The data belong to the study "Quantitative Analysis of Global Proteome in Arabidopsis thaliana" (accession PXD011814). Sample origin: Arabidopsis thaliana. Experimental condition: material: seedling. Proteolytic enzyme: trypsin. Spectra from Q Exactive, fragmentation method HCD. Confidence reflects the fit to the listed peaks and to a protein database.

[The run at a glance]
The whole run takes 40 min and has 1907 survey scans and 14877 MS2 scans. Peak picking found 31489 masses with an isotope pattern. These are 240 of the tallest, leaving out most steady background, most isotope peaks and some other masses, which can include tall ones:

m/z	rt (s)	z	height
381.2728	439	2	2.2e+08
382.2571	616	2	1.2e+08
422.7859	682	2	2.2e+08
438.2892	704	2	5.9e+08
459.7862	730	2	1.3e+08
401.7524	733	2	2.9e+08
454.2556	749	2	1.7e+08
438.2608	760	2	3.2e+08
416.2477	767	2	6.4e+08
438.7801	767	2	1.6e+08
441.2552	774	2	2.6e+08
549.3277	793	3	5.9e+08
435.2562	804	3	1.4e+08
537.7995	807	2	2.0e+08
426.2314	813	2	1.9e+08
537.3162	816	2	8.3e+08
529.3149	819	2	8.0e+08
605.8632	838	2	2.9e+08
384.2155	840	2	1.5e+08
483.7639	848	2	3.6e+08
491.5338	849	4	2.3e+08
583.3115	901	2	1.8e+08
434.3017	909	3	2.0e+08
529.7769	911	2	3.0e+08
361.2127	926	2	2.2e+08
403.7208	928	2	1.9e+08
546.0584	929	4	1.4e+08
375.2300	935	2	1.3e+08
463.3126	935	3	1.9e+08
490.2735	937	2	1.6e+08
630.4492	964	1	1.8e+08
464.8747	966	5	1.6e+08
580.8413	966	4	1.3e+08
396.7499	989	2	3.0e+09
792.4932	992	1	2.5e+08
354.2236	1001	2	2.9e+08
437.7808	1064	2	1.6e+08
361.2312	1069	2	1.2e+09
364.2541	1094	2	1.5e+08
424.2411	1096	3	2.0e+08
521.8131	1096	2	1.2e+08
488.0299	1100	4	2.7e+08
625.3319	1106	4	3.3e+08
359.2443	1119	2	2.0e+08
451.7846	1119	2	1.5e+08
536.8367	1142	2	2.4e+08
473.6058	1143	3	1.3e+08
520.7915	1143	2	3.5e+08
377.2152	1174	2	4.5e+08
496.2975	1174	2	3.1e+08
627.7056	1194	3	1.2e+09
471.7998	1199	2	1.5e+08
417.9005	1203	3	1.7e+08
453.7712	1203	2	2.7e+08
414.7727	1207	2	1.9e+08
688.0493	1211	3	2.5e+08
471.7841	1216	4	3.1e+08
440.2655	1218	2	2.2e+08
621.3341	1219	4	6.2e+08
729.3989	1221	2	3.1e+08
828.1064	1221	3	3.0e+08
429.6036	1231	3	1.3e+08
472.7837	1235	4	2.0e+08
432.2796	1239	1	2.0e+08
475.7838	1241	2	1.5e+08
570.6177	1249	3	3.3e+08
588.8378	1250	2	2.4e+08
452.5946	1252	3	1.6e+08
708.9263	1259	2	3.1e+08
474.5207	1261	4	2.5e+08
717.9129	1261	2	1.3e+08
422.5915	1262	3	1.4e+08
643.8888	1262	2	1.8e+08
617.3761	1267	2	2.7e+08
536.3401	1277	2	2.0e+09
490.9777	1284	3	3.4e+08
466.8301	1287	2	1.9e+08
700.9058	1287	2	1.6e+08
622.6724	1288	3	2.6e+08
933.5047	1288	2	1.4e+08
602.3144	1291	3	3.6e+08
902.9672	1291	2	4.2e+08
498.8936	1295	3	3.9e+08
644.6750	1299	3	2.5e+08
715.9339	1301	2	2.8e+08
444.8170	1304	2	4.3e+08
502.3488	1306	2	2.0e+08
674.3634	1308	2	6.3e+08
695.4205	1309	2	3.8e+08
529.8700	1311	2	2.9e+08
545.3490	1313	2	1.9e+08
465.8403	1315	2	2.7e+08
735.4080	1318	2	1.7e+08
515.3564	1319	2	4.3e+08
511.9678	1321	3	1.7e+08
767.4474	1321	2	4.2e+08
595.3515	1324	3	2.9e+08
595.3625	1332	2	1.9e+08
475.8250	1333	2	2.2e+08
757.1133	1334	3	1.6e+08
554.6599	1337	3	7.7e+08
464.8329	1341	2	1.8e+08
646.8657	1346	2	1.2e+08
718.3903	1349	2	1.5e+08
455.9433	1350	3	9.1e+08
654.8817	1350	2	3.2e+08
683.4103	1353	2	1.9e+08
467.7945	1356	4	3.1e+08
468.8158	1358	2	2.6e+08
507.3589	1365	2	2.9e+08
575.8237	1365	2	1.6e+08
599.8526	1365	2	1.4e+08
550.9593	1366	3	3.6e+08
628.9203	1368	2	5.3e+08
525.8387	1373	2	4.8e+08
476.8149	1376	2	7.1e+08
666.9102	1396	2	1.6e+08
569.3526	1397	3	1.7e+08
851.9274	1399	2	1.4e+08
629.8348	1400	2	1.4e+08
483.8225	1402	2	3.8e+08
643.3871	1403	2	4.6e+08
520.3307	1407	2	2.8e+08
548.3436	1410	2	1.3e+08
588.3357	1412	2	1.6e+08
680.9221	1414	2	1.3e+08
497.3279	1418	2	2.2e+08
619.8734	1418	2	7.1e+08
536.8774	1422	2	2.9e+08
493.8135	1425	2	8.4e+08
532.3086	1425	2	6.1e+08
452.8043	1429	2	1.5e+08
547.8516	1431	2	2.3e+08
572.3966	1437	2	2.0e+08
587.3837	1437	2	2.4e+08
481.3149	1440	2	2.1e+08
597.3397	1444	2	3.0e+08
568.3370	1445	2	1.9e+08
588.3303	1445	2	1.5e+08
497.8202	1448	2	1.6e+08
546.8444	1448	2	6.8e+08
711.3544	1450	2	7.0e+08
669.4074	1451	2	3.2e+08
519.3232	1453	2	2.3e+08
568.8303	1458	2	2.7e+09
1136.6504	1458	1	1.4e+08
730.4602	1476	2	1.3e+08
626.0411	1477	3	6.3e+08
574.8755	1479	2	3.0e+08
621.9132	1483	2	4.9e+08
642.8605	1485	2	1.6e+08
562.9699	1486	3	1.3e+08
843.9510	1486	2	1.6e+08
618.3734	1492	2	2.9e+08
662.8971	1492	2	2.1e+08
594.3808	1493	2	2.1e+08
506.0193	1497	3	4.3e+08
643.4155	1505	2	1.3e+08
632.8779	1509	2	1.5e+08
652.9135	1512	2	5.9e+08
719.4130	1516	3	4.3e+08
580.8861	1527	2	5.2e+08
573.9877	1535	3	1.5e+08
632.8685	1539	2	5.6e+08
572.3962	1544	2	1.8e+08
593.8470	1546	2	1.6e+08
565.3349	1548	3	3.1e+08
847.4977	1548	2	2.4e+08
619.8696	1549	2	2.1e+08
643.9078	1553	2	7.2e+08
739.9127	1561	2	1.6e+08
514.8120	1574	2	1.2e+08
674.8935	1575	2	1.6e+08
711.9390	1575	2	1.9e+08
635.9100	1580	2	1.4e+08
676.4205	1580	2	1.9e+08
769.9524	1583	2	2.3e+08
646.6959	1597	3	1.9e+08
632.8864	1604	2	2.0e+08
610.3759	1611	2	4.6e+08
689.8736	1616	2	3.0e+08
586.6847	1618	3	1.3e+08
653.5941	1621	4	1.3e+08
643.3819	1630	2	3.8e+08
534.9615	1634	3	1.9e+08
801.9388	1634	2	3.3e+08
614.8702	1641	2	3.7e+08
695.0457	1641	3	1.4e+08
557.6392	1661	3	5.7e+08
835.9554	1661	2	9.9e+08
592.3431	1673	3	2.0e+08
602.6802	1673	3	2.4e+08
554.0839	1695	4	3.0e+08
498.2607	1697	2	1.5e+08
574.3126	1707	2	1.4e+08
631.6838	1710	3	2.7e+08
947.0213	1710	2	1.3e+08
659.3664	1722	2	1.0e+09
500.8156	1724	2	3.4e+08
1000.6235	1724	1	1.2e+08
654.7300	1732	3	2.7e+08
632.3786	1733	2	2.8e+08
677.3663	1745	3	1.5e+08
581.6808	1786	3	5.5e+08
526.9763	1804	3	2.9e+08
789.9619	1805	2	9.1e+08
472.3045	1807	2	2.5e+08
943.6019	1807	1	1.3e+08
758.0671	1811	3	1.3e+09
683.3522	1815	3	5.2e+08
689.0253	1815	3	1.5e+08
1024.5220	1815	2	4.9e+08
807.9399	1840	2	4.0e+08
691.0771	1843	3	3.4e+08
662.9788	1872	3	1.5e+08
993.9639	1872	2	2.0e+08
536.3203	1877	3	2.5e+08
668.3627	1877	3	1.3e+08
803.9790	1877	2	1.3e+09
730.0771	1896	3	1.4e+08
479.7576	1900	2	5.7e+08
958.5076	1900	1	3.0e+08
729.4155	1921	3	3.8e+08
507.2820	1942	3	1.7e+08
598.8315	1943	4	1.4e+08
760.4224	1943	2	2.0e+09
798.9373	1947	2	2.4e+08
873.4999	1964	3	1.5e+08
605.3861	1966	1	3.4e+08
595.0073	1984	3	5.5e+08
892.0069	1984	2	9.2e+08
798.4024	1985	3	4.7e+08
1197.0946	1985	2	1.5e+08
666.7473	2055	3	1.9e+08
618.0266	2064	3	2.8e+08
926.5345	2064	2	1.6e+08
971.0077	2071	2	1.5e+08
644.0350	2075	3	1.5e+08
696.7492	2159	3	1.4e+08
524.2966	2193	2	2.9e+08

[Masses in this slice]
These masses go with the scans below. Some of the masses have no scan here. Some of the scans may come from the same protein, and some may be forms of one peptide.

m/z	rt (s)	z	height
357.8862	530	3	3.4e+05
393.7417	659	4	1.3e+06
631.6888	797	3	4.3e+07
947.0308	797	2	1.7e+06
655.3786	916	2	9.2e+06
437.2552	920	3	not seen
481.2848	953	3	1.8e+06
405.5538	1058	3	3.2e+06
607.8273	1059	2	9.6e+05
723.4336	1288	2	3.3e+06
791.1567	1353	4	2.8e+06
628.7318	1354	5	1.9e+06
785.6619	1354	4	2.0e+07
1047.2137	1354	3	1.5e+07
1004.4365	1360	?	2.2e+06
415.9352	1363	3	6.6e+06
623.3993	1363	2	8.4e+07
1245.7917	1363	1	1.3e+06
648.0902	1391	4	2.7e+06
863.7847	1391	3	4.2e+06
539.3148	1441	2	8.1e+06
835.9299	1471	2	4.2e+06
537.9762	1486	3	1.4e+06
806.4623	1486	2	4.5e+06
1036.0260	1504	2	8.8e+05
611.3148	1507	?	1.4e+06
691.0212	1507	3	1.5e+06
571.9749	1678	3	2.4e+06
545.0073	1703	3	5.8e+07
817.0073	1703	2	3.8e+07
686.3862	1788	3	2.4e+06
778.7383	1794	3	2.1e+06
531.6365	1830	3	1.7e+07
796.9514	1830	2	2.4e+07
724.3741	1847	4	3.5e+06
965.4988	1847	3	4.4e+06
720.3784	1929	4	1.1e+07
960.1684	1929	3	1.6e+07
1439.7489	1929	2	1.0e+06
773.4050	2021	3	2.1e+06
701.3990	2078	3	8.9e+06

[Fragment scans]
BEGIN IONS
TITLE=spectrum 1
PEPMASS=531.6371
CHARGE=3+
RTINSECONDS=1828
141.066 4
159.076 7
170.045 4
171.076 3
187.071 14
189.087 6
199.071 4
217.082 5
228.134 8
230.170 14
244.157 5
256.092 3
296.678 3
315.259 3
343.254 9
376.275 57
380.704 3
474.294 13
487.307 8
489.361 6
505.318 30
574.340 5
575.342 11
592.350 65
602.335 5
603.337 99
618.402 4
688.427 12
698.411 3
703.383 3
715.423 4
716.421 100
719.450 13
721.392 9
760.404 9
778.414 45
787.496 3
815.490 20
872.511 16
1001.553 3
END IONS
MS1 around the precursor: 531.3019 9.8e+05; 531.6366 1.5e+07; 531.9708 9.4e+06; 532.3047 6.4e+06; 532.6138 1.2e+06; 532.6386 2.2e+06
Peptide candidates:
1. (tmt)-LMELVGESEK(tmt) (high, 99%)
Annotation: 159.076 = internal GE-CO, 187.071 = internal GE, 189.087 = internal ES-CO, 199.071 = internal ES-H2O, 217.082 = internal ES, 230.170 = whole tag, 244.157 = y2-H2O^2, 296.678 = y3^2, 315.259 = a1, 343.254 = b1, 376.275 = y1, 380.704 = y5-H2O^2, 474.294 = b2, 487.307 = y2-H2O, 505.318 = y2, 574.340 = y3-H2O, 575.342 = a3, 592.350 = y3, 603.337 = b3, 688.427 = a4, 698.411 = b4-H2O, 703.383 = y4-H2O, 716.421 = b4, 721.392 = y4, 760.404 = y5-H2O, 778.414 = y5, 787.496 = a5, 815.490 = b5, 872.511 = b6, 1001.553 = b7

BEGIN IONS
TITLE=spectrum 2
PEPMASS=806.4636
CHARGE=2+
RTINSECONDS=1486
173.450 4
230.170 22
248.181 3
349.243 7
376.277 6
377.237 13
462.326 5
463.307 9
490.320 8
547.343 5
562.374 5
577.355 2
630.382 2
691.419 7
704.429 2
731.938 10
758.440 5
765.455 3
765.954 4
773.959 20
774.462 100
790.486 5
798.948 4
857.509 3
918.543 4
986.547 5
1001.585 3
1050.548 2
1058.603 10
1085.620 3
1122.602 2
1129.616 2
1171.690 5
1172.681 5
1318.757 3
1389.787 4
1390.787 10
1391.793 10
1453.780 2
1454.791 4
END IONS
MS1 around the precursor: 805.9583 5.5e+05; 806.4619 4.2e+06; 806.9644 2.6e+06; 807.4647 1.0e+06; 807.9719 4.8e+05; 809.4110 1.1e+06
Peptide candidates:
1. (tmt)-FIGM(ox)QVEVSK(tmt) (high, 99%)
Annotation: 230.170 = whole tag, 349.243 = a1, 376.277 = y1, 377.237 = b1, 462.326 = a2, 463.307 = y2, 490.320 = b2, 547.343 = b3, 562.374 = y3, 630.382 = b4-CH4SO, 691.419 = y4, 758.440 = b5-CH4SO, 774.462 = prec-CH4SO^2, 790.486 = y5, 857.509 = b6-CH4SO, 918.543 = y6, 986.547 = b7-CH4SO, 1001.585 = y7-CH4SO, 1050.548 = b7, 1058.603 = y8-CH4SO, 1085.620 = b8-CH4SO, 1122.602 = y8, 1171.690 = y9-CH4SO

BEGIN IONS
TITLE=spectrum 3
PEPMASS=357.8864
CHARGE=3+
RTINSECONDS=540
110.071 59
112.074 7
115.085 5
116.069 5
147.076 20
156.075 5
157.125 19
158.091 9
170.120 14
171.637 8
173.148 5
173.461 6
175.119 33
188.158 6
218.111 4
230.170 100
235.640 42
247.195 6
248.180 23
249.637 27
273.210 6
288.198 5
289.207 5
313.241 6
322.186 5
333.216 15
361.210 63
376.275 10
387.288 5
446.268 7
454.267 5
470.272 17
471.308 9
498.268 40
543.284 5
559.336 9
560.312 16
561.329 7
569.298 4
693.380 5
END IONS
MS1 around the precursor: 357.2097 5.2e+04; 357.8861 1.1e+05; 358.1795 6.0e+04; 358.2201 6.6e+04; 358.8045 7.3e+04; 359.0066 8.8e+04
Peptide candidates: none found

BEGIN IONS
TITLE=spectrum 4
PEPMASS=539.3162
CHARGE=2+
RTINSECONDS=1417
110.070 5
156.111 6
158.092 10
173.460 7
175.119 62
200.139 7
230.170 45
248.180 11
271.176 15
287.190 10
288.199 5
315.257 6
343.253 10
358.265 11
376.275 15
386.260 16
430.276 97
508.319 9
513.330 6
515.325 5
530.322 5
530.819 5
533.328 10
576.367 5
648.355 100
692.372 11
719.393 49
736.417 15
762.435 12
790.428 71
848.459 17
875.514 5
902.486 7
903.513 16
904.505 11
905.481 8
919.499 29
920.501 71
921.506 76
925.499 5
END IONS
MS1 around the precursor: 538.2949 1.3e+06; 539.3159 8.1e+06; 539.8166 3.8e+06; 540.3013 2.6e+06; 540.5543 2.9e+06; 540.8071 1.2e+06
Peptide candidates:
1. (tmt)-GVFDAAIR (high, 99%)
Annotation: 158.092 = y1-NH3, 175.119 = y1, 230.170 = whole tag, 271.176 = y2-NH3, 287.190 = b1, 288.199 = y2, 358.265 = a2, 386.260 = b2, 430.276 = y4, 533.328 = b3, 648.355 = b4, 692.372 = y6, 719.393 = b5, 762.435 = a6, 790.428 = b6, 875.514 = a7, 903.513 = b7

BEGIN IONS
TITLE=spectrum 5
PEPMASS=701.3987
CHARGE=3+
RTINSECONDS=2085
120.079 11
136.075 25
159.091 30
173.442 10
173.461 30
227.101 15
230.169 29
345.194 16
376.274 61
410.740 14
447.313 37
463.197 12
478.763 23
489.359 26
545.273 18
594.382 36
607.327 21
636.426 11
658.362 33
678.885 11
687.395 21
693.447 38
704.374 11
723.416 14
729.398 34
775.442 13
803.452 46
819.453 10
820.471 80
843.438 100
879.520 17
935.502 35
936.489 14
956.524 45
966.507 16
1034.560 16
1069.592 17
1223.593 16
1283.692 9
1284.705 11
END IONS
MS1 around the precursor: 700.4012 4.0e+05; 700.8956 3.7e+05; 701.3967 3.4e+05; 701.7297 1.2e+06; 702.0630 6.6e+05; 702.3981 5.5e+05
Peptide candidates:
1. (tmt)-NAELANLLVDPEFAK(tmt) (high, 99%)
Annotation: 120.079 = immonium F, 230.169 = whole tag, 376.274 = y1, 410.740 = y5^2, 447.313 = y2, 594.382 = y3, 678.885 = y10-H2O^2, 723.416 = y4, 803.452 = y5-NH3, 820.471 = y5, 935.502 = y6, 1034.560 = y7
Likely co-fragmented peptide: (tmt)-FTEPVYQEWGFLK(tmt), charge 3, m/z 701.38; its peaks: 489.359 = y2, 607.327 = b3, 636.426 = y3, 693.447 = y4, 704.374 = b4, 879.520 = y5, 966.507 = b6

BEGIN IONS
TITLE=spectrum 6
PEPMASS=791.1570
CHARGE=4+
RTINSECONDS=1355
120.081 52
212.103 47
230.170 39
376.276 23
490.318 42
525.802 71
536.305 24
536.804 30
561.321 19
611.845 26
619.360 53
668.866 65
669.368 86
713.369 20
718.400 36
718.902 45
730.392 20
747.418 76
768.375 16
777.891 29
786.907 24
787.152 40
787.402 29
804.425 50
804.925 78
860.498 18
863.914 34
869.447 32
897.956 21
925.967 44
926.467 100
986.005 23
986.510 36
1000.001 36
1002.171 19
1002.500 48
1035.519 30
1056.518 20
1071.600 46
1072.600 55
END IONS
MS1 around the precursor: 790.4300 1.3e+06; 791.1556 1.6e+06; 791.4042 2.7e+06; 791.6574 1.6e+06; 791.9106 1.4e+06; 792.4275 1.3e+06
Peptide candidates: unidentified

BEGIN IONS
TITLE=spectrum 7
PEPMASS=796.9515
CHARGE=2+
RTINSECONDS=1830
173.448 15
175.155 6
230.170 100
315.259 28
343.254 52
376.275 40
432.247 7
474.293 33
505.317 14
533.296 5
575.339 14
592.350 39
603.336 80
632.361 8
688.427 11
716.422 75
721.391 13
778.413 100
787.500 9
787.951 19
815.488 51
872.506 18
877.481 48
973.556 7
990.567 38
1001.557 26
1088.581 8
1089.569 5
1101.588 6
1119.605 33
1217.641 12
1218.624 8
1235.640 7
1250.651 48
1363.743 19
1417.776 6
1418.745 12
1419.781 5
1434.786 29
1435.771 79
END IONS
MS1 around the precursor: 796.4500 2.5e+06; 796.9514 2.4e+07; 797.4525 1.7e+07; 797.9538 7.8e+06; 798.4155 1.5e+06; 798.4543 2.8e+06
The same neutral mass as scan 1, in a different charge state and at about the same time. The peaks in common include that scan's b5, b6, b7, y1, y2, y3, y4 and y5.
Peptide candidates:
1. (tmt)-LMELVGESEK(tmt) (high, 99%)
Annotation: 230.170 = whole tag, 315.259 = a1, 343.254 = b1, 376.275 = y1, 474.293 = b2, 505.317 = y2, 575.339 = a3, 592.350 = y3, 603.336 = b3, 688.427 = a4, 716.422 = b4, 721.391 = y4, 778.413 = y5, 787.951 = prec-H2O^2, 815.488 = b5, 872.506 = b6, 877.481 = y6, 973.556 = a7, 990.567 = y7, 1001.557 = b7, 1088.581 = b8, 1101.588 = y8-H2O, 1119.605 = y8, 1250.651 = y9

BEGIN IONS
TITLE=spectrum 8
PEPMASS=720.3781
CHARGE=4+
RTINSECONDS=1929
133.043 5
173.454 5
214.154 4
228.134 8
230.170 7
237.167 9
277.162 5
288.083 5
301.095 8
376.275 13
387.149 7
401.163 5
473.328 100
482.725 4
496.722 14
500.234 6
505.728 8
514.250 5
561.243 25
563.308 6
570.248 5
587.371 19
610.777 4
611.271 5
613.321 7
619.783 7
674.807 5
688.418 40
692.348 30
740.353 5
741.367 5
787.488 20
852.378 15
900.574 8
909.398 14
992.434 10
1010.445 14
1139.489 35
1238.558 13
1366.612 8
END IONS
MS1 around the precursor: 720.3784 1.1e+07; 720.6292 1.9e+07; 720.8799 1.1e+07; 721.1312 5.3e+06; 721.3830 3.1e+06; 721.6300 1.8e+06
Peptide candidates:
1. (tmt)-MTTEC(cam)GTEVQIVGDDLLVTNPK(tmt) (high, 99%)
Annotation: 133.043 = immonium C(cam), 228.134 = internal VQ, 230.170 = whole tag, 237.167 = y2^2, 288.083 = internal GDD, 376.275 = y1, 387.149 = internal VGDD, 401.163 = internal GDDL, 473.328 = y2, 563.308 = b3, 587.371 = y3, 688.418 = y4, 692.348 = b4, 787.488 = y5, 852.378 = b5, 900.574 = y6, 909.398 = b6, 992.434 = b7-H2O, 1010.445 = b7, 1139.489 = b8, 1238.558 = b9, 1366.612 = b10

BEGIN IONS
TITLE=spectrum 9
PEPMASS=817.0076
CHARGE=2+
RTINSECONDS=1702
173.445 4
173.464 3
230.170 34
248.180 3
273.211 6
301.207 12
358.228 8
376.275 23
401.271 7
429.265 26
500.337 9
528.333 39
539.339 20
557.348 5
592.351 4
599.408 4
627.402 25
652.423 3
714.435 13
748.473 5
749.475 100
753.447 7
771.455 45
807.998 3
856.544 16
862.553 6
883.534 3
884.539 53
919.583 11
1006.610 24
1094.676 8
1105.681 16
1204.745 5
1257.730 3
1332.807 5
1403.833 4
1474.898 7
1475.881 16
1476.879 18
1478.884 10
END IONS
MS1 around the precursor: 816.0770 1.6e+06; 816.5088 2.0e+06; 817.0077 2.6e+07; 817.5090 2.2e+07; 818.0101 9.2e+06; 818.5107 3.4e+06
Peptide candidates:
1. (tmt)-AGAVVSGIPLYK(tmt) (high, 99%)
Annotation: 230.170 = whole tag, 273.211 = a1, 301.207 = b1, 358.228 = b2, 376.275 = y1, 401.271 = a3, 429.265 = b3, 500.337 = a4, 528.333 = b4, 539.339 = y2, 599.408 = a5, 627.402 = b5, 652.423 = y3, 714.435 = b6, 749.475 = y4, 753.447 = b7-H2O, 771.455 = b7, 807.998 = prec-H2O^2, 856.544 = a8, 862.553 = y5, 884.539 = b8, 919.583 = y6, 1006.610 = y7, 1094.676 = b10, 1105.681 = y8, 1204.745 = y9, 1257.730 = b11, 1332.807 = y11

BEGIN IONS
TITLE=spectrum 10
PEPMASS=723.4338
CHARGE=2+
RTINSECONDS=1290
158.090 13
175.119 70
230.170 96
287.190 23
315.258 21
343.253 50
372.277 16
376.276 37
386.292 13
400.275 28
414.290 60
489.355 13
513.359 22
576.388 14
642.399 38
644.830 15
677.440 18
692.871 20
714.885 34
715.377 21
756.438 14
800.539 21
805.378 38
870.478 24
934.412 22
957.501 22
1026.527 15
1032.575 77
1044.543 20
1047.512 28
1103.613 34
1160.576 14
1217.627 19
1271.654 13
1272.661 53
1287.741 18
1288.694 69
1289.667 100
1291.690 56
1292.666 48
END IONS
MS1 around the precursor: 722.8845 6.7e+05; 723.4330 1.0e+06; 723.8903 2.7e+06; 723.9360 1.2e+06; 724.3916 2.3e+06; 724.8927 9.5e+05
Peptide candidates:
1. (tmt)-LAPEETSIK(tmt) (high, 99%)
Annotation: 230.170 = whole tag, 315.258 = a1, 343.253 = b1, 376.276 = y1, 386.292 = a2, 414.290 = b2, 489.355 = y2, 576.388 = y3, 677.440 = y4, 870.478 = b6, 957.501 = b7, 1032.575 = y7, 1103.613 = y8
Likely co-fragmented peptide: (tmt)-GLLEGGNSSLDR, charge 2, m/z 723.89; its peaks: 175.119 = y1, 400.275 = b2, 513.359 = b3, 642.399 = b4, 756.438 = b6, 805.378 = y8, 1044.543 = b9, 1272.661 = b11

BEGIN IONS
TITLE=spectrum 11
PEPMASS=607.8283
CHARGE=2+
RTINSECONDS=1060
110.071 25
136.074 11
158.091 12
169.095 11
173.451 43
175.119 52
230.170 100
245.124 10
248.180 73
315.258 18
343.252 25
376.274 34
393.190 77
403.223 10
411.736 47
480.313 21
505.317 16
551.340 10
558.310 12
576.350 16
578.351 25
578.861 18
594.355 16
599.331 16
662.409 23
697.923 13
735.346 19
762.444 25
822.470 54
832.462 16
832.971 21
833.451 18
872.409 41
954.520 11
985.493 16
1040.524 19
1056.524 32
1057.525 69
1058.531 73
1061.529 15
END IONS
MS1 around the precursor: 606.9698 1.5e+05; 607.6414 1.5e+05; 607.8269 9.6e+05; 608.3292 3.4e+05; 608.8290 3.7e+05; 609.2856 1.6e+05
Peptide candidates:
1. (tmt)-LHNLDMSR (high, 98%)
Annotation: 110.071 = immonium H, 158.091 = y1-NH3, 175.119 = y1, 230.170 = whole tag, 245.124 = y2-NH3, 315.258 = a1, 343.252 = b1, 393.190 = y3, 403.223 = b5-NH3^2, 411.736 = b5^2, 480.313 = b2, 576.350 = b3-H2O, 594.355 = b3, 735.346 = y6, 822.470 = b5, 872.409 = y7, 1040.524 = b7

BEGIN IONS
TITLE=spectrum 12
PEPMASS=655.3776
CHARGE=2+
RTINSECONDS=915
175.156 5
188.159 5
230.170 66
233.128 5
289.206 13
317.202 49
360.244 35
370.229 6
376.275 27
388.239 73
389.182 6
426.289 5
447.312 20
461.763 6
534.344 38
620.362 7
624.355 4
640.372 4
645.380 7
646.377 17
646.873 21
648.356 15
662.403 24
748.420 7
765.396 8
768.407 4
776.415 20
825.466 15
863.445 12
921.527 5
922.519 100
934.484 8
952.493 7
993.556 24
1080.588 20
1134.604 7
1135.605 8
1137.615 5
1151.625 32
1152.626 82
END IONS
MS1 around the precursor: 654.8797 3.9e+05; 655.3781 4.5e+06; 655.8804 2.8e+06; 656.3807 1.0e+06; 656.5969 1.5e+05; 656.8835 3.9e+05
Peptide candidates:
1. (tmt)-SAPYQSAK(tmt) (high, 99%)
Annotation: 230.170 = whole tag, 289.206 = a1, 317.202 = b1, 360.244 = a2, 370.229 = b2-H2O, 376.275 = y1, 388.239 = b2, 389.182 = internal PYQ, 447.312 = y2, 461.763 = y6^2, 534.344 = y3, 620.362 = a4, 645.380 = y4-NH3, 646.377 = prec-H2O^2, 646.873 = prec-H2O^2 M+1, 648.356 = b4, 662.403 = y4, 748.420 = a5, 776.415 = b5, 825.466 = y5, 863.445 = b6, 922.519 = y6, 934.484 = b7, 993.556 = y7

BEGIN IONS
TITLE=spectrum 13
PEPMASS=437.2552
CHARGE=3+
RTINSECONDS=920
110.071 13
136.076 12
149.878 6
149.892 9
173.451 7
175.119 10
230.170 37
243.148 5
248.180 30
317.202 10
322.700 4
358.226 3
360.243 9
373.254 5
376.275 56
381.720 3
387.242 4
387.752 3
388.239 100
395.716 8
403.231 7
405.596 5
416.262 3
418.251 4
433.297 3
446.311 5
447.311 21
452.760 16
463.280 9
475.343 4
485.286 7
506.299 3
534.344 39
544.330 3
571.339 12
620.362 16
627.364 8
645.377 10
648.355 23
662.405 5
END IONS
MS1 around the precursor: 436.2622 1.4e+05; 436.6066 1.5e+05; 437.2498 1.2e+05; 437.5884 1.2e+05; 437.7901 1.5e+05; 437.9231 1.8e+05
The same neutral mass as scan 12, at another charge and at about the same time. Recurring here: scan 12's b1, b2, b4, y1, y2, y3 and y4.
Peptide candidates:
1. (tmt)-SAPYQSAK(tmt) (high, 99%)
Annotation: 136.076 = immonium Y, 230.170 = whole tag, 317.202 = b1, 322.700 = y4-H2O^2, 360.243 = a2, 376.275 = y1, 388.239 = b2, 447.311 = y2, 452.760 = y6-H2O^2, 485.286 = b3, 534.344 = y3, 620.362 = a4, 645.377 = y4-NH3, 648.355 = b4, 662.405 = y4

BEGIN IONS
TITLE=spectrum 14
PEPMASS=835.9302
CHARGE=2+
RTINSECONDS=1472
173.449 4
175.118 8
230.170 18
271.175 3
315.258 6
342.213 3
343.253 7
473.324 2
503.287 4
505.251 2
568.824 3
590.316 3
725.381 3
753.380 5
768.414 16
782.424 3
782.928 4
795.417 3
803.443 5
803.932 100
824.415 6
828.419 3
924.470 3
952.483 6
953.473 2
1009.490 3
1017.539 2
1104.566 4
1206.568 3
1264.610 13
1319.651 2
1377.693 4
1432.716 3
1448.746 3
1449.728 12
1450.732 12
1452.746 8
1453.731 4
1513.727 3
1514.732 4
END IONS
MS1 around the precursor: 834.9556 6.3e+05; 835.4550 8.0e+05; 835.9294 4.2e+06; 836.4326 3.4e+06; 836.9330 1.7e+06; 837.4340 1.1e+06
Peptide candidates:
1. (tmt)-IC(cam)SYAQGM(ox)NLLR (low, 50%)
2. (tmt)-IC(cam)SYAQGM(ox)NLIR (low, 50%)
The sequence fits with Ile and with Leu.
Annotation (best match): 175.118 = y1, 230.170 = whole tag, 271.175 = y2-NH3, 315.258 = a1, 343.253 = b1, 503.287 = b2, 590.316 = b3, 725.381 = a4, 753.380 = b4, 803.932 = prec-CH4SO^2, 824.415 = b5, 952.483 = b6, 1009.490 = b7, 1017.539 = y9-CH4SO, 1206.568 = b9-CH4SO, 1264.610 = y11-CH4SO, 1319.651 = b10-CH4SO

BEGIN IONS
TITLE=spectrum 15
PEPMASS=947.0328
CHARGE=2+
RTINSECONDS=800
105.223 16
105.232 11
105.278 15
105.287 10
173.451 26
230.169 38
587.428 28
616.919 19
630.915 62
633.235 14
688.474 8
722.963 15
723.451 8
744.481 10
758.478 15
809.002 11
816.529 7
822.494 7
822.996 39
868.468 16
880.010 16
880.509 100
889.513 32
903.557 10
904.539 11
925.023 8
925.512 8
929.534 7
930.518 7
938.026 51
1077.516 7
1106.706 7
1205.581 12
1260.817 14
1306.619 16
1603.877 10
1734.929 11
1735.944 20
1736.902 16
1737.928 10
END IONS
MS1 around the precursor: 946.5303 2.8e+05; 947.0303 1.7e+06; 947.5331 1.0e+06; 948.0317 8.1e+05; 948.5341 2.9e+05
Peptide candidates:
1. (tmt)-K(tmt)TGASK(tmt)PSAEDD (high, 99%)
Annotation: 230.169 = whole tag, 587.428 = b1, 630.915 = b6^2, 633.235 = y6, 688.474 = b2, 722.963 = b8^2, 758.478 = b9^2, 816.529 = b4, 822.996 = b10^2, 880.509 = b11^2, 903.557 = b5, 938.026 = prec-H2O^2, 1077.516 = y8, 1205.581 = y10, 1260.817 = b6, 1306.619 = y11

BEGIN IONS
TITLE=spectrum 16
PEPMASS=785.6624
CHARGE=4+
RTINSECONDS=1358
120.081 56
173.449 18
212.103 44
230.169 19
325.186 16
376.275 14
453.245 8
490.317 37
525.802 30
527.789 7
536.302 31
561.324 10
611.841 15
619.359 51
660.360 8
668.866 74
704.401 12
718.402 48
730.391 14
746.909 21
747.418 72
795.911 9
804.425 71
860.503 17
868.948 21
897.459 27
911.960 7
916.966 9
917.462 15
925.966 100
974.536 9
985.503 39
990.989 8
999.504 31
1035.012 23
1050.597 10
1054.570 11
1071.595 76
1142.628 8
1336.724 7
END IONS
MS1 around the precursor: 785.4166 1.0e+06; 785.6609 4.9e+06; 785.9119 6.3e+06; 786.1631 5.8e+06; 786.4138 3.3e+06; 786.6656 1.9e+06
Peptide candidates:
1. (tmt)-K(tmt)YGQDATNVGDEGGFAPNIQENK(tmt) (high, 99%)
Annotation: 120.081 = immonium F, 212.103 = internal PN, 230.169 = whole tag, 325.186 = internal PNI, 376.275 = y1, 453.245 = internal PNIQ, 490.317 = y2, 525.802 = b5^2, 527.789 = y7-NH3^2, 536.302 = y7^2, 561.324 = b6^2, 611.841 = b7^2, 619.359 = y3, 660.360 = b8-NH3^2, 668.866 = b8^2, 718.402 = b9^2, 730.391 = y4-NH3, 746.909 = b10^2, 747.418 = y4, 795.911 = b11-NH3^2, 804.425 = b11^2, 860.503 = y5, 868.948 = b12^2, 897.459 = b13^2, 916.966 = b14-H2O^2, 917.462 = b14-NH3^2, 925.966 = b14^2, 974.536 = y6, 990.989 = b15-NH3^2, 999.504 = b15^2, 1035.012 = b16^2, 1050.597 = b5, 1054.570 = y7-NH3, 1071.595 = y7, 1142.628 = y8, 1336.724 = b8

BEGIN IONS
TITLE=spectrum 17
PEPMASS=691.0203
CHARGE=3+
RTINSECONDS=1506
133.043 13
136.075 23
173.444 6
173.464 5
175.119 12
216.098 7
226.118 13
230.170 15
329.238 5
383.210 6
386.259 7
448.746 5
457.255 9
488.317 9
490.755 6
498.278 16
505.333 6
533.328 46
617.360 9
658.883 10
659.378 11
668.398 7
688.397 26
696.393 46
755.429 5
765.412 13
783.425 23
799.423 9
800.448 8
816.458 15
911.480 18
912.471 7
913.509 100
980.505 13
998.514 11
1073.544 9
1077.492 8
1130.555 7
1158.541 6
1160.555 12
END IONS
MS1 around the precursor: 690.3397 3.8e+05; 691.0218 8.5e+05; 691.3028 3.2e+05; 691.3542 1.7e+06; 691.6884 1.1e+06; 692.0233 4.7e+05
Peptide candidates:
1. (tmt)-VGFYSQSC(cam)PQAETIVR (high, 99%)
Annotation: 133.043 = immonium C(cam), 136.075 = immonium Y, 175.119 = y1, 216.098 = internal SQ, 226.118 = internal PQ, 230.170 = whole tag, 329.238 = b1, 386.259 = b2, 448.746 = y8-NH3^2, 457.255 = y8^2, 488.317 = y4, 505.333 = a3, 533.328 = b3, 617.360 = y5, 668.398 = a4, 688.397 = y6, 696.393 = b4, 755.429 = a5, 765.412 = b5-H2O, 783.425 = b5, 799.423 = y7-NH3, 816.458 = y7, 911.480 = b6, 913.509 = y8, 980.505 = b7-H2O, 998.514 = b7, 1073.544 = y9, 1130.555 = a8, 1158.541 = b8

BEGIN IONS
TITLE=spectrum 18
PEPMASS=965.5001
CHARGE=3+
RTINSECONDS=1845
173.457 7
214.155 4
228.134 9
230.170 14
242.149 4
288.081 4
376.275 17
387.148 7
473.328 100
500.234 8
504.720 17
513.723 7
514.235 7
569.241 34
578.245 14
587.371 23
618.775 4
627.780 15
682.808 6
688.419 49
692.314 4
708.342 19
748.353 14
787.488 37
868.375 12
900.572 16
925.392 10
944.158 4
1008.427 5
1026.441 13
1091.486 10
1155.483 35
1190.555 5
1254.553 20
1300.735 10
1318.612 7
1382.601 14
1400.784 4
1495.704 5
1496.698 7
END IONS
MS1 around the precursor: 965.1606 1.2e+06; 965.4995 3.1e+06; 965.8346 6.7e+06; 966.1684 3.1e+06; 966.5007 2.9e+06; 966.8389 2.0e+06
Relative to scan 8, the neutral mass is about 16.00 Da heavier. Recurring here: that scan's y1, y2, y3, y4, y5 and y6. Moved by the same mass: scan 8's b4 to 708.342, b5 to 868.375, b6 to 925.392, b7 to 1026.441, b8 to 1155.483.
Peptide candidates:
1. (tmt)-M(ox)TTEC(cam)GTEVQIVGDDLLVTNPK(tmt) (high, 99%)
Annotation: 214.155 = internal QI-CO, 228.134 = internal VQ, 230.170 = whole tag, 242.149 = internal QI, 288.081 = internal GDD, 376.275 = y1, 387.148 = internal VGDD, 473.328 = y2, 587.371 = y3, 688.419 = y4, 708.342 = b4, 787.488 = y5, 868.375 = b5, 900.572 = y6, 925.392 = b6, 1008.427 = b7-H2O, 1026.441 = b7, 1091.486 = b8-CH4SO, 1155.483 = b8, 1190.555 = b9-CH4SO, 1254.553 = b9, 1300.735 = y10, 1318.612 = b10-CH4SO, 1382.601 = b10, 1495.704 = b11, 1496.698 = b11 M+1

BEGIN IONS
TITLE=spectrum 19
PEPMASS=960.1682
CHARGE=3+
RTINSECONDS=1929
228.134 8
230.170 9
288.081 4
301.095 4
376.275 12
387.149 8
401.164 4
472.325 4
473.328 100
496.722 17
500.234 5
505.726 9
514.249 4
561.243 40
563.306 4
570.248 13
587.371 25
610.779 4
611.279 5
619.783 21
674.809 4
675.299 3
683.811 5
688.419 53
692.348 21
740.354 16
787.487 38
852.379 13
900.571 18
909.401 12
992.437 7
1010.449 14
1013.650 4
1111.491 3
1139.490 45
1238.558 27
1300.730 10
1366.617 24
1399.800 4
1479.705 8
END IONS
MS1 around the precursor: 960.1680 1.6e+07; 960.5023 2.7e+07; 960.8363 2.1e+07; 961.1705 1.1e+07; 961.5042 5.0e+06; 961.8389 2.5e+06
The same neutral mass as scan 8, at another charge and at about the same time. The peaks in common include scan 8's b9, b10, y1, y2, y3, y4, y5 and y6.
Peptide candidates:
1. (tmt)-MTTEC(cam)GTEVQIVGDDLLVTNPK(tmt) (high, 99%)
Annotation: 228.134 = internal VQ, 230.170 = whole tag, 288.081 = internal GDD, 376.275 = y1, 387.149 = internal VGDD, 401.164 = internal GDDL, 473.328 = y2, 563.306 = b3, 587.371 = y3, 688.419 = y4, 692.348 = b4, 787.487 = y5, 852.379 = b5, 900.571 = y6, 909.401 = b6, 992.437 = b7-H2O, 1010.449 = b7, 1013.650 = y7, 1111.491 = a8, 1139.490 = b8, 1238.558 = b9, 1300.730 = y10, 1366.617 = b10, 1399.800 = y11, 1479.705 = b11

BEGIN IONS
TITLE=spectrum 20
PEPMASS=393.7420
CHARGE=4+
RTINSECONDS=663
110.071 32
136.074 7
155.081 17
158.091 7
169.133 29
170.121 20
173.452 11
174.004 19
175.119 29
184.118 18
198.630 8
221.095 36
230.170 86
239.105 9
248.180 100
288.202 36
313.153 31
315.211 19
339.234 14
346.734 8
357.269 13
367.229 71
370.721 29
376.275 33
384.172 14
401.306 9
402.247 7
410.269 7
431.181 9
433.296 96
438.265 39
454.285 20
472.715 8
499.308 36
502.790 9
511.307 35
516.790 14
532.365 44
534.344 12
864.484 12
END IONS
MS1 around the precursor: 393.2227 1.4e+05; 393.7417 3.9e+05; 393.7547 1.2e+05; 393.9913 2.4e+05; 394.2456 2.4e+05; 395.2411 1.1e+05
Peptide candidates: unidentified

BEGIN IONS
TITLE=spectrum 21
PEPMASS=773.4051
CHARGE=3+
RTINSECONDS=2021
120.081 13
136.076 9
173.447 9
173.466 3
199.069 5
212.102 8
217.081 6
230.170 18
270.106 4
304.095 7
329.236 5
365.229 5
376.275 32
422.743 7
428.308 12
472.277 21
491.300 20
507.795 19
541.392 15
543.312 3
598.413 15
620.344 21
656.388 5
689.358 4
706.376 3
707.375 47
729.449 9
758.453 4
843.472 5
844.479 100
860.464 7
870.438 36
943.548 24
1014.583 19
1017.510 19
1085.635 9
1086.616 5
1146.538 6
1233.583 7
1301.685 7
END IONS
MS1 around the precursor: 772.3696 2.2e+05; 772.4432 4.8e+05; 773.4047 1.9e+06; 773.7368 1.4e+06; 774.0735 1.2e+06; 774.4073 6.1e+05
Peptide candidates:
1. (tmt)-VVIGMDVAASEFYSEDK(tmt) (high, 99%)
Annotation: 120.081 = immonium F, 136.076 = immonium Y, 199.069 = internal SE-H2O, 217.081 = internal SE, 230.170 = whole tag, 304.095 = internal GMD, 329.236 = b1, 376.275 = y1, 428.308 = b2, 491.300 = y2, 541.392 = b3, 598.413 = b4, 620.344 = y3, 689.358 = y4-H2O, 707.375 = y4, 729.449 = b5, 844.479 = b6, 870.438 = y5, 943.548 = b7, 1014.583 = b8, 1017.510 = y6, 1085.635 = b9, 1146.538 = y7, 1233.583 = y8, 1301.685 = b11

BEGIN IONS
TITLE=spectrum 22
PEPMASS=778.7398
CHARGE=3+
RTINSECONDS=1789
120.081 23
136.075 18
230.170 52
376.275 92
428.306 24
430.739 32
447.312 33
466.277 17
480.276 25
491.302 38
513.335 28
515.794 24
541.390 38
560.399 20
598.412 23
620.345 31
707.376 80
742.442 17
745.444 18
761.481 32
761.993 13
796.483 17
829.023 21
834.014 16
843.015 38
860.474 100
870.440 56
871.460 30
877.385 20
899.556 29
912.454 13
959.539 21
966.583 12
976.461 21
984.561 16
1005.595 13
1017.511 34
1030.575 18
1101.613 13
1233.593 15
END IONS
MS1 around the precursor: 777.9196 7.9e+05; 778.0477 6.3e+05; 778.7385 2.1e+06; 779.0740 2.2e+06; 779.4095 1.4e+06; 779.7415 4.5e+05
Relative to scan 21, the neutral mass is about 16.00 Da heavier. The peaks in common include that scan's b4, y1, y2, y3, y4, y5, y6 and y8. Moved by the same mass: scan 21's b5 to 745.444, b6 to 860.474, b7 to 959.539, b8 to 1030.575.
Peptide candidates:
1. (tmt)-VVIGM(ox)DVAASEFYSEDK(tmt) (fairly high, 90%)
Annotation: 120.081 = immonium F, 136.075 = immonium Y, 230.170 = whole tag, 376.275 = y1, 428.306 = b2, 491.302 = y2, 541.390 = b3, 598.412 = b4, 620.345 = y3, 707.376 = y4, 745.444 = b5, 860.474 = b6, 870.440 = y5, 959.539 = b7, 966.583 = b8-CH4SO, 1017.511 = y6, 1030.575 = b8, 1101.613 = b9, 1233.593 = y8

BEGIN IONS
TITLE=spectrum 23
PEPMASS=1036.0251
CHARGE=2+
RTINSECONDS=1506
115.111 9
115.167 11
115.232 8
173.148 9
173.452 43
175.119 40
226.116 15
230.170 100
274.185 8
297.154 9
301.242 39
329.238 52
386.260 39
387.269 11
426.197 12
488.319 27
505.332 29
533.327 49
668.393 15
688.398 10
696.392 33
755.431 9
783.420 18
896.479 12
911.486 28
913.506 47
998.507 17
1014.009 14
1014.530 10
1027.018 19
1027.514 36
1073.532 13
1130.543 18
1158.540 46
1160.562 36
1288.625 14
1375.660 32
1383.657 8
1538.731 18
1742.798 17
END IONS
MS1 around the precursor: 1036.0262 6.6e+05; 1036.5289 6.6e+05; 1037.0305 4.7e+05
Same neutral mass as scan 17, in a different charge state and at about the same time. Recurring here: that scan's b6, b7, b8, y1, y4, y6, y8 and y9.
Peptide candidates:
1. (tmt)-VGFYSQSC(cam)PQAETIVR (high, 99%)
Annotation: 175.119 = y1, 226.116 = internal PQ, 230.170 = whole tag, 274.185 = y2, 297.154 = internal PQA, 301.242 = a1, 329.238 = b1, 386.260 = b2, 387.269 = y3, 426.197 = internal PQAE, 488.319 = y4, 505.332 = a3, 533.327 = b3, 668.393 = a4, 688.398 = y6, 696.392 = b4, 755.431 = a5, 783.420 = b5, 896.479 = y8-NH3, 911.486 = b6, 913.506 = y8, 998.507 = b7, 1027.018 = prec-H2O^2, 1027.514 = prec-NH3^2, 1073.532 = y9, 1130.543 = a8, 1158.540 = b8, 1160.562 = y10, 1288.625 = y11, 1375.660 = y12, 1383.657 = b10, 1538.731 = y13, 1742.798 = y15

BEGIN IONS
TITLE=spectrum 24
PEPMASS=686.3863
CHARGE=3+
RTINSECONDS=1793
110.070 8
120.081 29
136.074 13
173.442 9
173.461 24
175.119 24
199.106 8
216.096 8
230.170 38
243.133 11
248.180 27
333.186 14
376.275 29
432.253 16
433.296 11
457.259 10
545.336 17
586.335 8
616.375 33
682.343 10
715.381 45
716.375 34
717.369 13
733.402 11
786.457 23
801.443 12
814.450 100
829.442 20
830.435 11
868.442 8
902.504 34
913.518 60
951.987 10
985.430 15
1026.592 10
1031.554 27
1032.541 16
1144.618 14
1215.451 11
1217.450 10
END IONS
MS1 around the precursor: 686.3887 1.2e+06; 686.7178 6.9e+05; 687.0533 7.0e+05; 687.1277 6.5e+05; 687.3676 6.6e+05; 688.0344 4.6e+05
Peptide candidates:
1. (tmt)-EIEGGVVLESQAALVASR (high, 99%)
Annotation: 175.119 = y1, 216.096 = internal SQ, 230.170 = whole tag, 243.133 = internal IE, 333.186 = y3, 432.253 = y4, 545.336 = y5, 616.375 = y6, 715.381 = b5, 786.457 = a6, 814.450 = b6, 902.504 = y9, 913.518 = b7, 1026.592 = b8, 1031.554 = y10, 1144.618 = y11

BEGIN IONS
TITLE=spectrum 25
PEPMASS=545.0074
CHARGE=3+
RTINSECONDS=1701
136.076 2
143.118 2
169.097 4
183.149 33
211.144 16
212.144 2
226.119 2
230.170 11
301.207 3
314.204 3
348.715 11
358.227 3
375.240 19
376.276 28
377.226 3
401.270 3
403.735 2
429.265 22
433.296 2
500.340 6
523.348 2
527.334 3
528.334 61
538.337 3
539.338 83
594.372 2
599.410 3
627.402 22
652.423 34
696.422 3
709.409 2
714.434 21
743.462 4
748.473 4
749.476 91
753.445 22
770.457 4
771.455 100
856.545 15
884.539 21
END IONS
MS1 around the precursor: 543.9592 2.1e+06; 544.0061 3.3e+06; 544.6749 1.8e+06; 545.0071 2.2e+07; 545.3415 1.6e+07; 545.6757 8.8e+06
The same neutral mass as scan 9, in a different charge state and at about the same time. Shared peaks include that scan's b5, b6, b7, b8, y1, y2, y3 and y4.
Peptide candidates:
1. (tmt)-AGAVVSGIPLYK(tmt) (high, 99%)
Annotation: 136.076 = immonium Y, 183.149 = internal IP-CO, 211.144 = internal IP, 230.170 = whole tag, 301.207 = b1, 358.227 = b2, 375.240 = y4^2, 376.276 = y1, 401.270 = a3, 429.265 = b3, 500.340 = a4, 528.334 = b4, 539.338 = y2, 599.410 = a5, 627.402 = b5, 652.423 = y3, 696.422 = b6-H2O, 714.434 = b6, 743.462 = a7, 749.476 = y4, 753.445 = b7-H2O, 771.455 = b7, 856.545 = a8, 884.539 = b8

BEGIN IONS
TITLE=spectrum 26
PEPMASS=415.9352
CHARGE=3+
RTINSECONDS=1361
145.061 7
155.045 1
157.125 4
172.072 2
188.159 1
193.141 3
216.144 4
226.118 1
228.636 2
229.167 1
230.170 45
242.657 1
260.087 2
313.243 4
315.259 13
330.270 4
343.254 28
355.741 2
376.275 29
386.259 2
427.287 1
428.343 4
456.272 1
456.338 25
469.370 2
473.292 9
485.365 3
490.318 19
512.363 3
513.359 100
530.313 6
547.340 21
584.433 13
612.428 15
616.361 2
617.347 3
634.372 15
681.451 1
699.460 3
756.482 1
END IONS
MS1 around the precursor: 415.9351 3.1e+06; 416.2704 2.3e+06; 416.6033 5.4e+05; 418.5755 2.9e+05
Peptide candidates:
1. (tmt)-LLGVSGNK(tmt) (high, 99%)
Annotation: 145.061 = internal SG, 172.072 = internal GN, 230.170 = whole tag, 315.259 = a1, 343.254 = b1, 376.275 = y1, 428.343 = a2, 456.338 = b2, 473.292 = y2-NH3, 485.365 = a3, 490.318 = y2, 513.359 = b3, 530.313 = y3-NH3, 547.340 = y3, 584.433 = a4, 612.428 = b4, 616.361 = y4-H2O, 617.347 = y4-NH3, 634.372 = y4, 681.451 = b5-H2O, 699.460 = b5, 756.482 = b6

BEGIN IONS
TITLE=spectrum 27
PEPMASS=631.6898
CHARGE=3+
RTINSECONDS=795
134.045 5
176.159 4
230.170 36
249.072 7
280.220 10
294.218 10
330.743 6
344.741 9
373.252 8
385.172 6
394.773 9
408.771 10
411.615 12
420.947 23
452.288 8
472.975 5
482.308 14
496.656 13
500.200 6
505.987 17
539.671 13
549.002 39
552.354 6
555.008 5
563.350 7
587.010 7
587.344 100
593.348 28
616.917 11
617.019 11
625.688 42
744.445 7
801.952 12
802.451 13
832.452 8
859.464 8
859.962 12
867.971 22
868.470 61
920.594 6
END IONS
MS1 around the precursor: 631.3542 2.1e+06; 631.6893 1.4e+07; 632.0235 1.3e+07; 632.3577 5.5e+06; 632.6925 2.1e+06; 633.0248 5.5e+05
Peptide candidates:
1. (tmt)-K(tmt)TGASK(tmt)PSAEDD (high, 99%)
Annotation: 134.045 = y1, 230.170 = whole tag, 249.072 = y2, 294.218 = b1^2, 344.741 = b2^2, 373.252 = b3^2, 408.771 = b4^2, 452.288 = b5^2, 625.688 = prec-H2O^3

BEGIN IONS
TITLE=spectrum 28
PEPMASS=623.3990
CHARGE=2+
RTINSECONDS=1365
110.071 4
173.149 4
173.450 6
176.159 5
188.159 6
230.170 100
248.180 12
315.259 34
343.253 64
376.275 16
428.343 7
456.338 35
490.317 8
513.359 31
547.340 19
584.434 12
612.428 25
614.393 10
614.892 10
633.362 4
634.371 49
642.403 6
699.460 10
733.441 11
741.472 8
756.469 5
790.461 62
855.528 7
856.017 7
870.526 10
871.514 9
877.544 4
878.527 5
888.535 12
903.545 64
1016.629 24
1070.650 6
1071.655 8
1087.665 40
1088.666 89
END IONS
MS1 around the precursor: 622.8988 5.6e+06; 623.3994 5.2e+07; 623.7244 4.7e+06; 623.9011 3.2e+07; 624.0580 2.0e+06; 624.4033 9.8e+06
The same neutral mass as scan 26, at another charge and at about the same time. Shared peaks include that scan's b2, b3, b4, b5, y1, y2, y3 and y4.
Peptide candidates:
1. (tmt)-LLGVSGNK(tmt) (high, 99%)
Annotation: 230.170 = whole tag, 315.259 = a1, 343.253 = b1, 376.275 = y1, 428.343 = a2, 456.338 = b2, 490.317 = y2, 513.359 = b3, 547.340 = y3, 584.434 = a4, 612.428 = b4, 614.393 = prec-H2O^2, 614.892 = prec-NH3^2, 634.371 = y4, 699.460 = b5, 733.441 = y5, 790.461 = y6, 870.526 = b7, 903.545 = y7

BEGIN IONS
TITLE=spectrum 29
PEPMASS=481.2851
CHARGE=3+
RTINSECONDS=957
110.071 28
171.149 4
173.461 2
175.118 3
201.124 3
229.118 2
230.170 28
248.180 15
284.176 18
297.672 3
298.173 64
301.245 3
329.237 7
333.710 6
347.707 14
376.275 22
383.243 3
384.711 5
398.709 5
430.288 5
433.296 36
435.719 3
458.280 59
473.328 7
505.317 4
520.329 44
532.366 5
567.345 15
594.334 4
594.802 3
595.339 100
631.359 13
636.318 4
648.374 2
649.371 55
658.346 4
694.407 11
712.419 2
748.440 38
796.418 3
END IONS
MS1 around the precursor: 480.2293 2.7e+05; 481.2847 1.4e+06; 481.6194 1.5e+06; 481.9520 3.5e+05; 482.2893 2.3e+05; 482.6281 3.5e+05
Peptide candidates:
1. (tmt)-VEHVVESGK(tmt) (high, 99%)
Annotation: 110.071 = immonium H, 201.124 = internal VE-CO, 229.118 = internal VE, 230.170 = whole tag, 298.173 = b3^2, 301.245 = a1, 329.237 = b1, 347.707 = b4^2, 376.275 = y1, 430.288 = a2, 433.296 = y2, 458.280 = b2, 520.329 = y3, 567.345 = a3, 595.339 = b3, 631.359 = y4-H2O, 649.371 = y4, 694.407 = b4, 748.440 = y5

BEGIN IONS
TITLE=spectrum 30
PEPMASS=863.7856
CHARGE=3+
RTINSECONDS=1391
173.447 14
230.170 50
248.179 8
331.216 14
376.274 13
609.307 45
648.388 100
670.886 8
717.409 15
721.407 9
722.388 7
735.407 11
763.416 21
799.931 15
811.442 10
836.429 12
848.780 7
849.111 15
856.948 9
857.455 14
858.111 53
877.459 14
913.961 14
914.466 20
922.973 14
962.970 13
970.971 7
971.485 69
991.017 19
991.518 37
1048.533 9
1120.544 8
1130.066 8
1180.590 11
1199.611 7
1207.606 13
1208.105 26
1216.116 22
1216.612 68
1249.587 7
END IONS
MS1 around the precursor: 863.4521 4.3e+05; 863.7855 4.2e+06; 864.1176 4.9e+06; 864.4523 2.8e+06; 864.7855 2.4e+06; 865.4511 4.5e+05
Peptide candidates:
1. (tmt)-TYDLNFK(tmt)EENNN(deam)GSQK(tmt) (high, 99%)
Annotation: 230.170 = whole tag, 331.216 = b1, 376.274 = y1, 609.307 = b3, 648.388 = y4, 670.886 = b7^2, 722.388 = b4, 735.407 = b8^2, 763.416 = y5, 799.931 = b9^2, 836.429 = b5, 856.948 = b10^2, 857.455 = b10^2 M+1, 858.111 = prec-NH3^3, 877.459 = y6, 913.961 = b11^2, 914.466 = b11^2 M+1, 962.970 = b12-NH3^2, 971.485 = b12^2, 991.017 = y13^2, 991.518 = y7, 1048.533 = y14^2, 1120.544 = y8, 1130.066 = y15^2, 1249.587 = y9

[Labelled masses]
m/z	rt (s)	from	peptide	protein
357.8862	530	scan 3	no label	-
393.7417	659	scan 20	no label	-
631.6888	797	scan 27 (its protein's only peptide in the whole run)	(tmt)-K(tmt)TGASK(tmt)PSAEDD	At1g51060 (rests on one peptide)
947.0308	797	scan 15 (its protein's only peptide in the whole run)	(tmt)-K(tmt)TGASK(tmt)PSAEDD	At1g51060 (rests on one peptide)
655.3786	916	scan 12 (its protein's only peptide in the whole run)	(tmt)-SAPYQSAK(tmt)	ALY1 (rests on one peptide)
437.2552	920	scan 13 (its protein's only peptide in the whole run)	(tmt)-SAPYQSAK(tmt)	ALY1 (rests on one peptide)
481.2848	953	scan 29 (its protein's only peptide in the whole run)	(tmt)-VEHVVESGK(tmt)	CSLG1 (or a close relative) (rests on one peptide)
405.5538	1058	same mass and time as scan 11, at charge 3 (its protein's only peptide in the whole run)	(tmt)-LHNLDMSR	Proteasome assembly chaperone 2 (A0A5S9XDH9) (rests on one peptide)
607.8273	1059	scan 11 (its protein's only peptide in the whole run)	(tmt)-LHNLDMSR	Proteasome assembly chaperone 2 (A0A5S9XDH9) (rests on one peptide)
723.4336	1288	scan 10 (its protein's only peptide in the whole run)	(tmt)-LAPEETSIK(tmt)	hypothetical protein (A0A7G2F192) (rests on one peptide)
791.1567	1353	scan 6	no label	-
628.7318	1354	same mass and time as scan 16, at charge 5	(tmt)-K(tmt)YGQDATNVGDEGGFAPNIQENK(tmt)	ENO2
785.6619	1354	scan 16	(tmt)-K(tmt)YGQDATNVGDEGGFAPNIQENK(tmt)	ENO2
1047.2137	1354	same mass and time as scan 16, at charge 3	(tmt)-K(tmt)YGQDATNVGDEGGFAPNIQENK(tmt)	ENO2
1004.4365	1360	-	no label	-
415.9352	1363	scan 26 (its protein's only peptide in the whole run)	(tmt)-LLGVSGNK(tmt)	GRXC4 (rests on one peptide)
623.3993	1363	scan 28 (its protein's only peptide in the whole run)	(tmt)-LLGVSGNK(tmt)	GRXC4 (rests on one peptide)
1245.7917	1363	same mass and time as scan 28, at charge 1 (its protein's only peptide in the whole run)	(tmt)-LLGVSGNK(tmt)	GRXC4 (rests on one peptide)
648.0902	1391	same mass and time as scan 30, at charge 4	(tmt)-TYDLNFK(tmt)EENNN(deam)GSQK(tmt)	ENO2
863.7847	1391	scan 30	(tmt)-TYDLNFK(tmt)EENNN(deam)GSQK(tmt)	ENO2
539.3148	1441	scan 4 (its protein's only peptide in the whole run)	(tmt)-GVFDAAIR	ARAC6 (or a close relative) (rests on one peptide)
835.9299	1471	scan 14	(tmt)-IC(cam)SYAQGM(ox)NLLR (I or L uncertain)	PGD2 (or a close relative)
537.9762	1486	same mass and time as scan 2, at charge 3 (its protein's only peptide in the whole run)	(tmt)-FIGM(ox)QVEVSK(tmt)	PHOT1 (or a close relative) (rests on one peptide)
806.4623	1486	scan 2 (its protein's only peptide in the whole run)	(tmt)-FIGM(ox)QVEVSK(tmt)	PHOT1 (or a close relative) (rests on one peptide)
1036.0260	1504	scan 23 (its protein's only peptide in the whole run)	(tmt)-VGFYSQSC(cam)PQAETIVR	PER57 (rests on one peptide)
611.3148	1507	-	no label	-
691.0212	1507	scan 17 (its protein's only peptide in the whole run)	(tmt)-VGFYSQSC(cam)PQAETIVR	PER57 (rests on one peptide)
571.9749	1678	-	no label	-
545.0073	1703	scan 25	(tmt)-AGAVVSGIPLYK(tmt)	ENO2
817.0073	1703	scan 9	(tmt)-AGAVVSGIPLYK(tmt)	ENO2
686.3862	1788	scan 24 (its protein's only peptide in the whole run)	(tmt)-EIEGGVVLESQAALVASR	HISN1A (or a close relative) (rests on one peptide)
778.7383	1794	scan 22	(tmt)-VVIGM(ox)DVAASEFYSEDK(tmt)	ENO2
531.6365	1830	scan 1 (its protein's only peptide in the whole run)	(tmt)-LMELVGESEK(tmt)	hypothetical protein (A0A384LIF9) (rests on one peptide)
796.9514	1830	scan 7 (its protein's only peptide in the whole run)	(tmt)-LMELVGESEK(tmt)	hypothetical protein (A0A384LIF9) (rests on one peptide)
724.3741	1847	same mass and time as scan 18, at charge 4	(tmt)-M(ox)TTEC(cam)GTEVQIVGDDLLVTNPK(tmt)	ENO2
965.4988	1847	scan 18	(tmt)-M(ox)TTEC(cam)GTEVQIVGDDLLVTNPK(tmt)	ENO2
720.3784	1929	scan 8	(tmt)-MTTEC(cam)GTEVQIVGDDLLVTNPK(tmt)	ENO2
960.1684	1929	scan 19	(tmt)-MTTEC(cam)GTEVQIVGDDLLVTNPK(tmt)	ENO2
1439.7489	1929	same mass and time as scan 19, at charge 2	(tmt)-MTTEC(cam)GTEVQIVGDDLLVTNPK(tmt)	ENO2
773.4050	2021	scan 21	(tmt)-VVIGMDVAASEFYSEDK(tmt)	ENO2
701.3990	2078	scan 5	(tmt)-NAELANLLVDPEFAK(tmt)	PGD2

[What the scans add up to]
- Scans 5 and 14: 2 peptides of 6-phosphogluconate dehydrogenase, decarboxylating 2 (PGD2, Q9FWA3). These scans cover residues 341-352 and 392-406 of its 486 residues. 1 of the peptides could also come from a close relative.
- Scans 8, 9, 16, 18, 19, 21, 22, 25 and 30: 5 peptides of Bifunctional enolase 2/transcriptional activator (ENO2, P25696). These scans cover residues 126-137, 204-226, 245-277 and 314-335 of its 444 residues.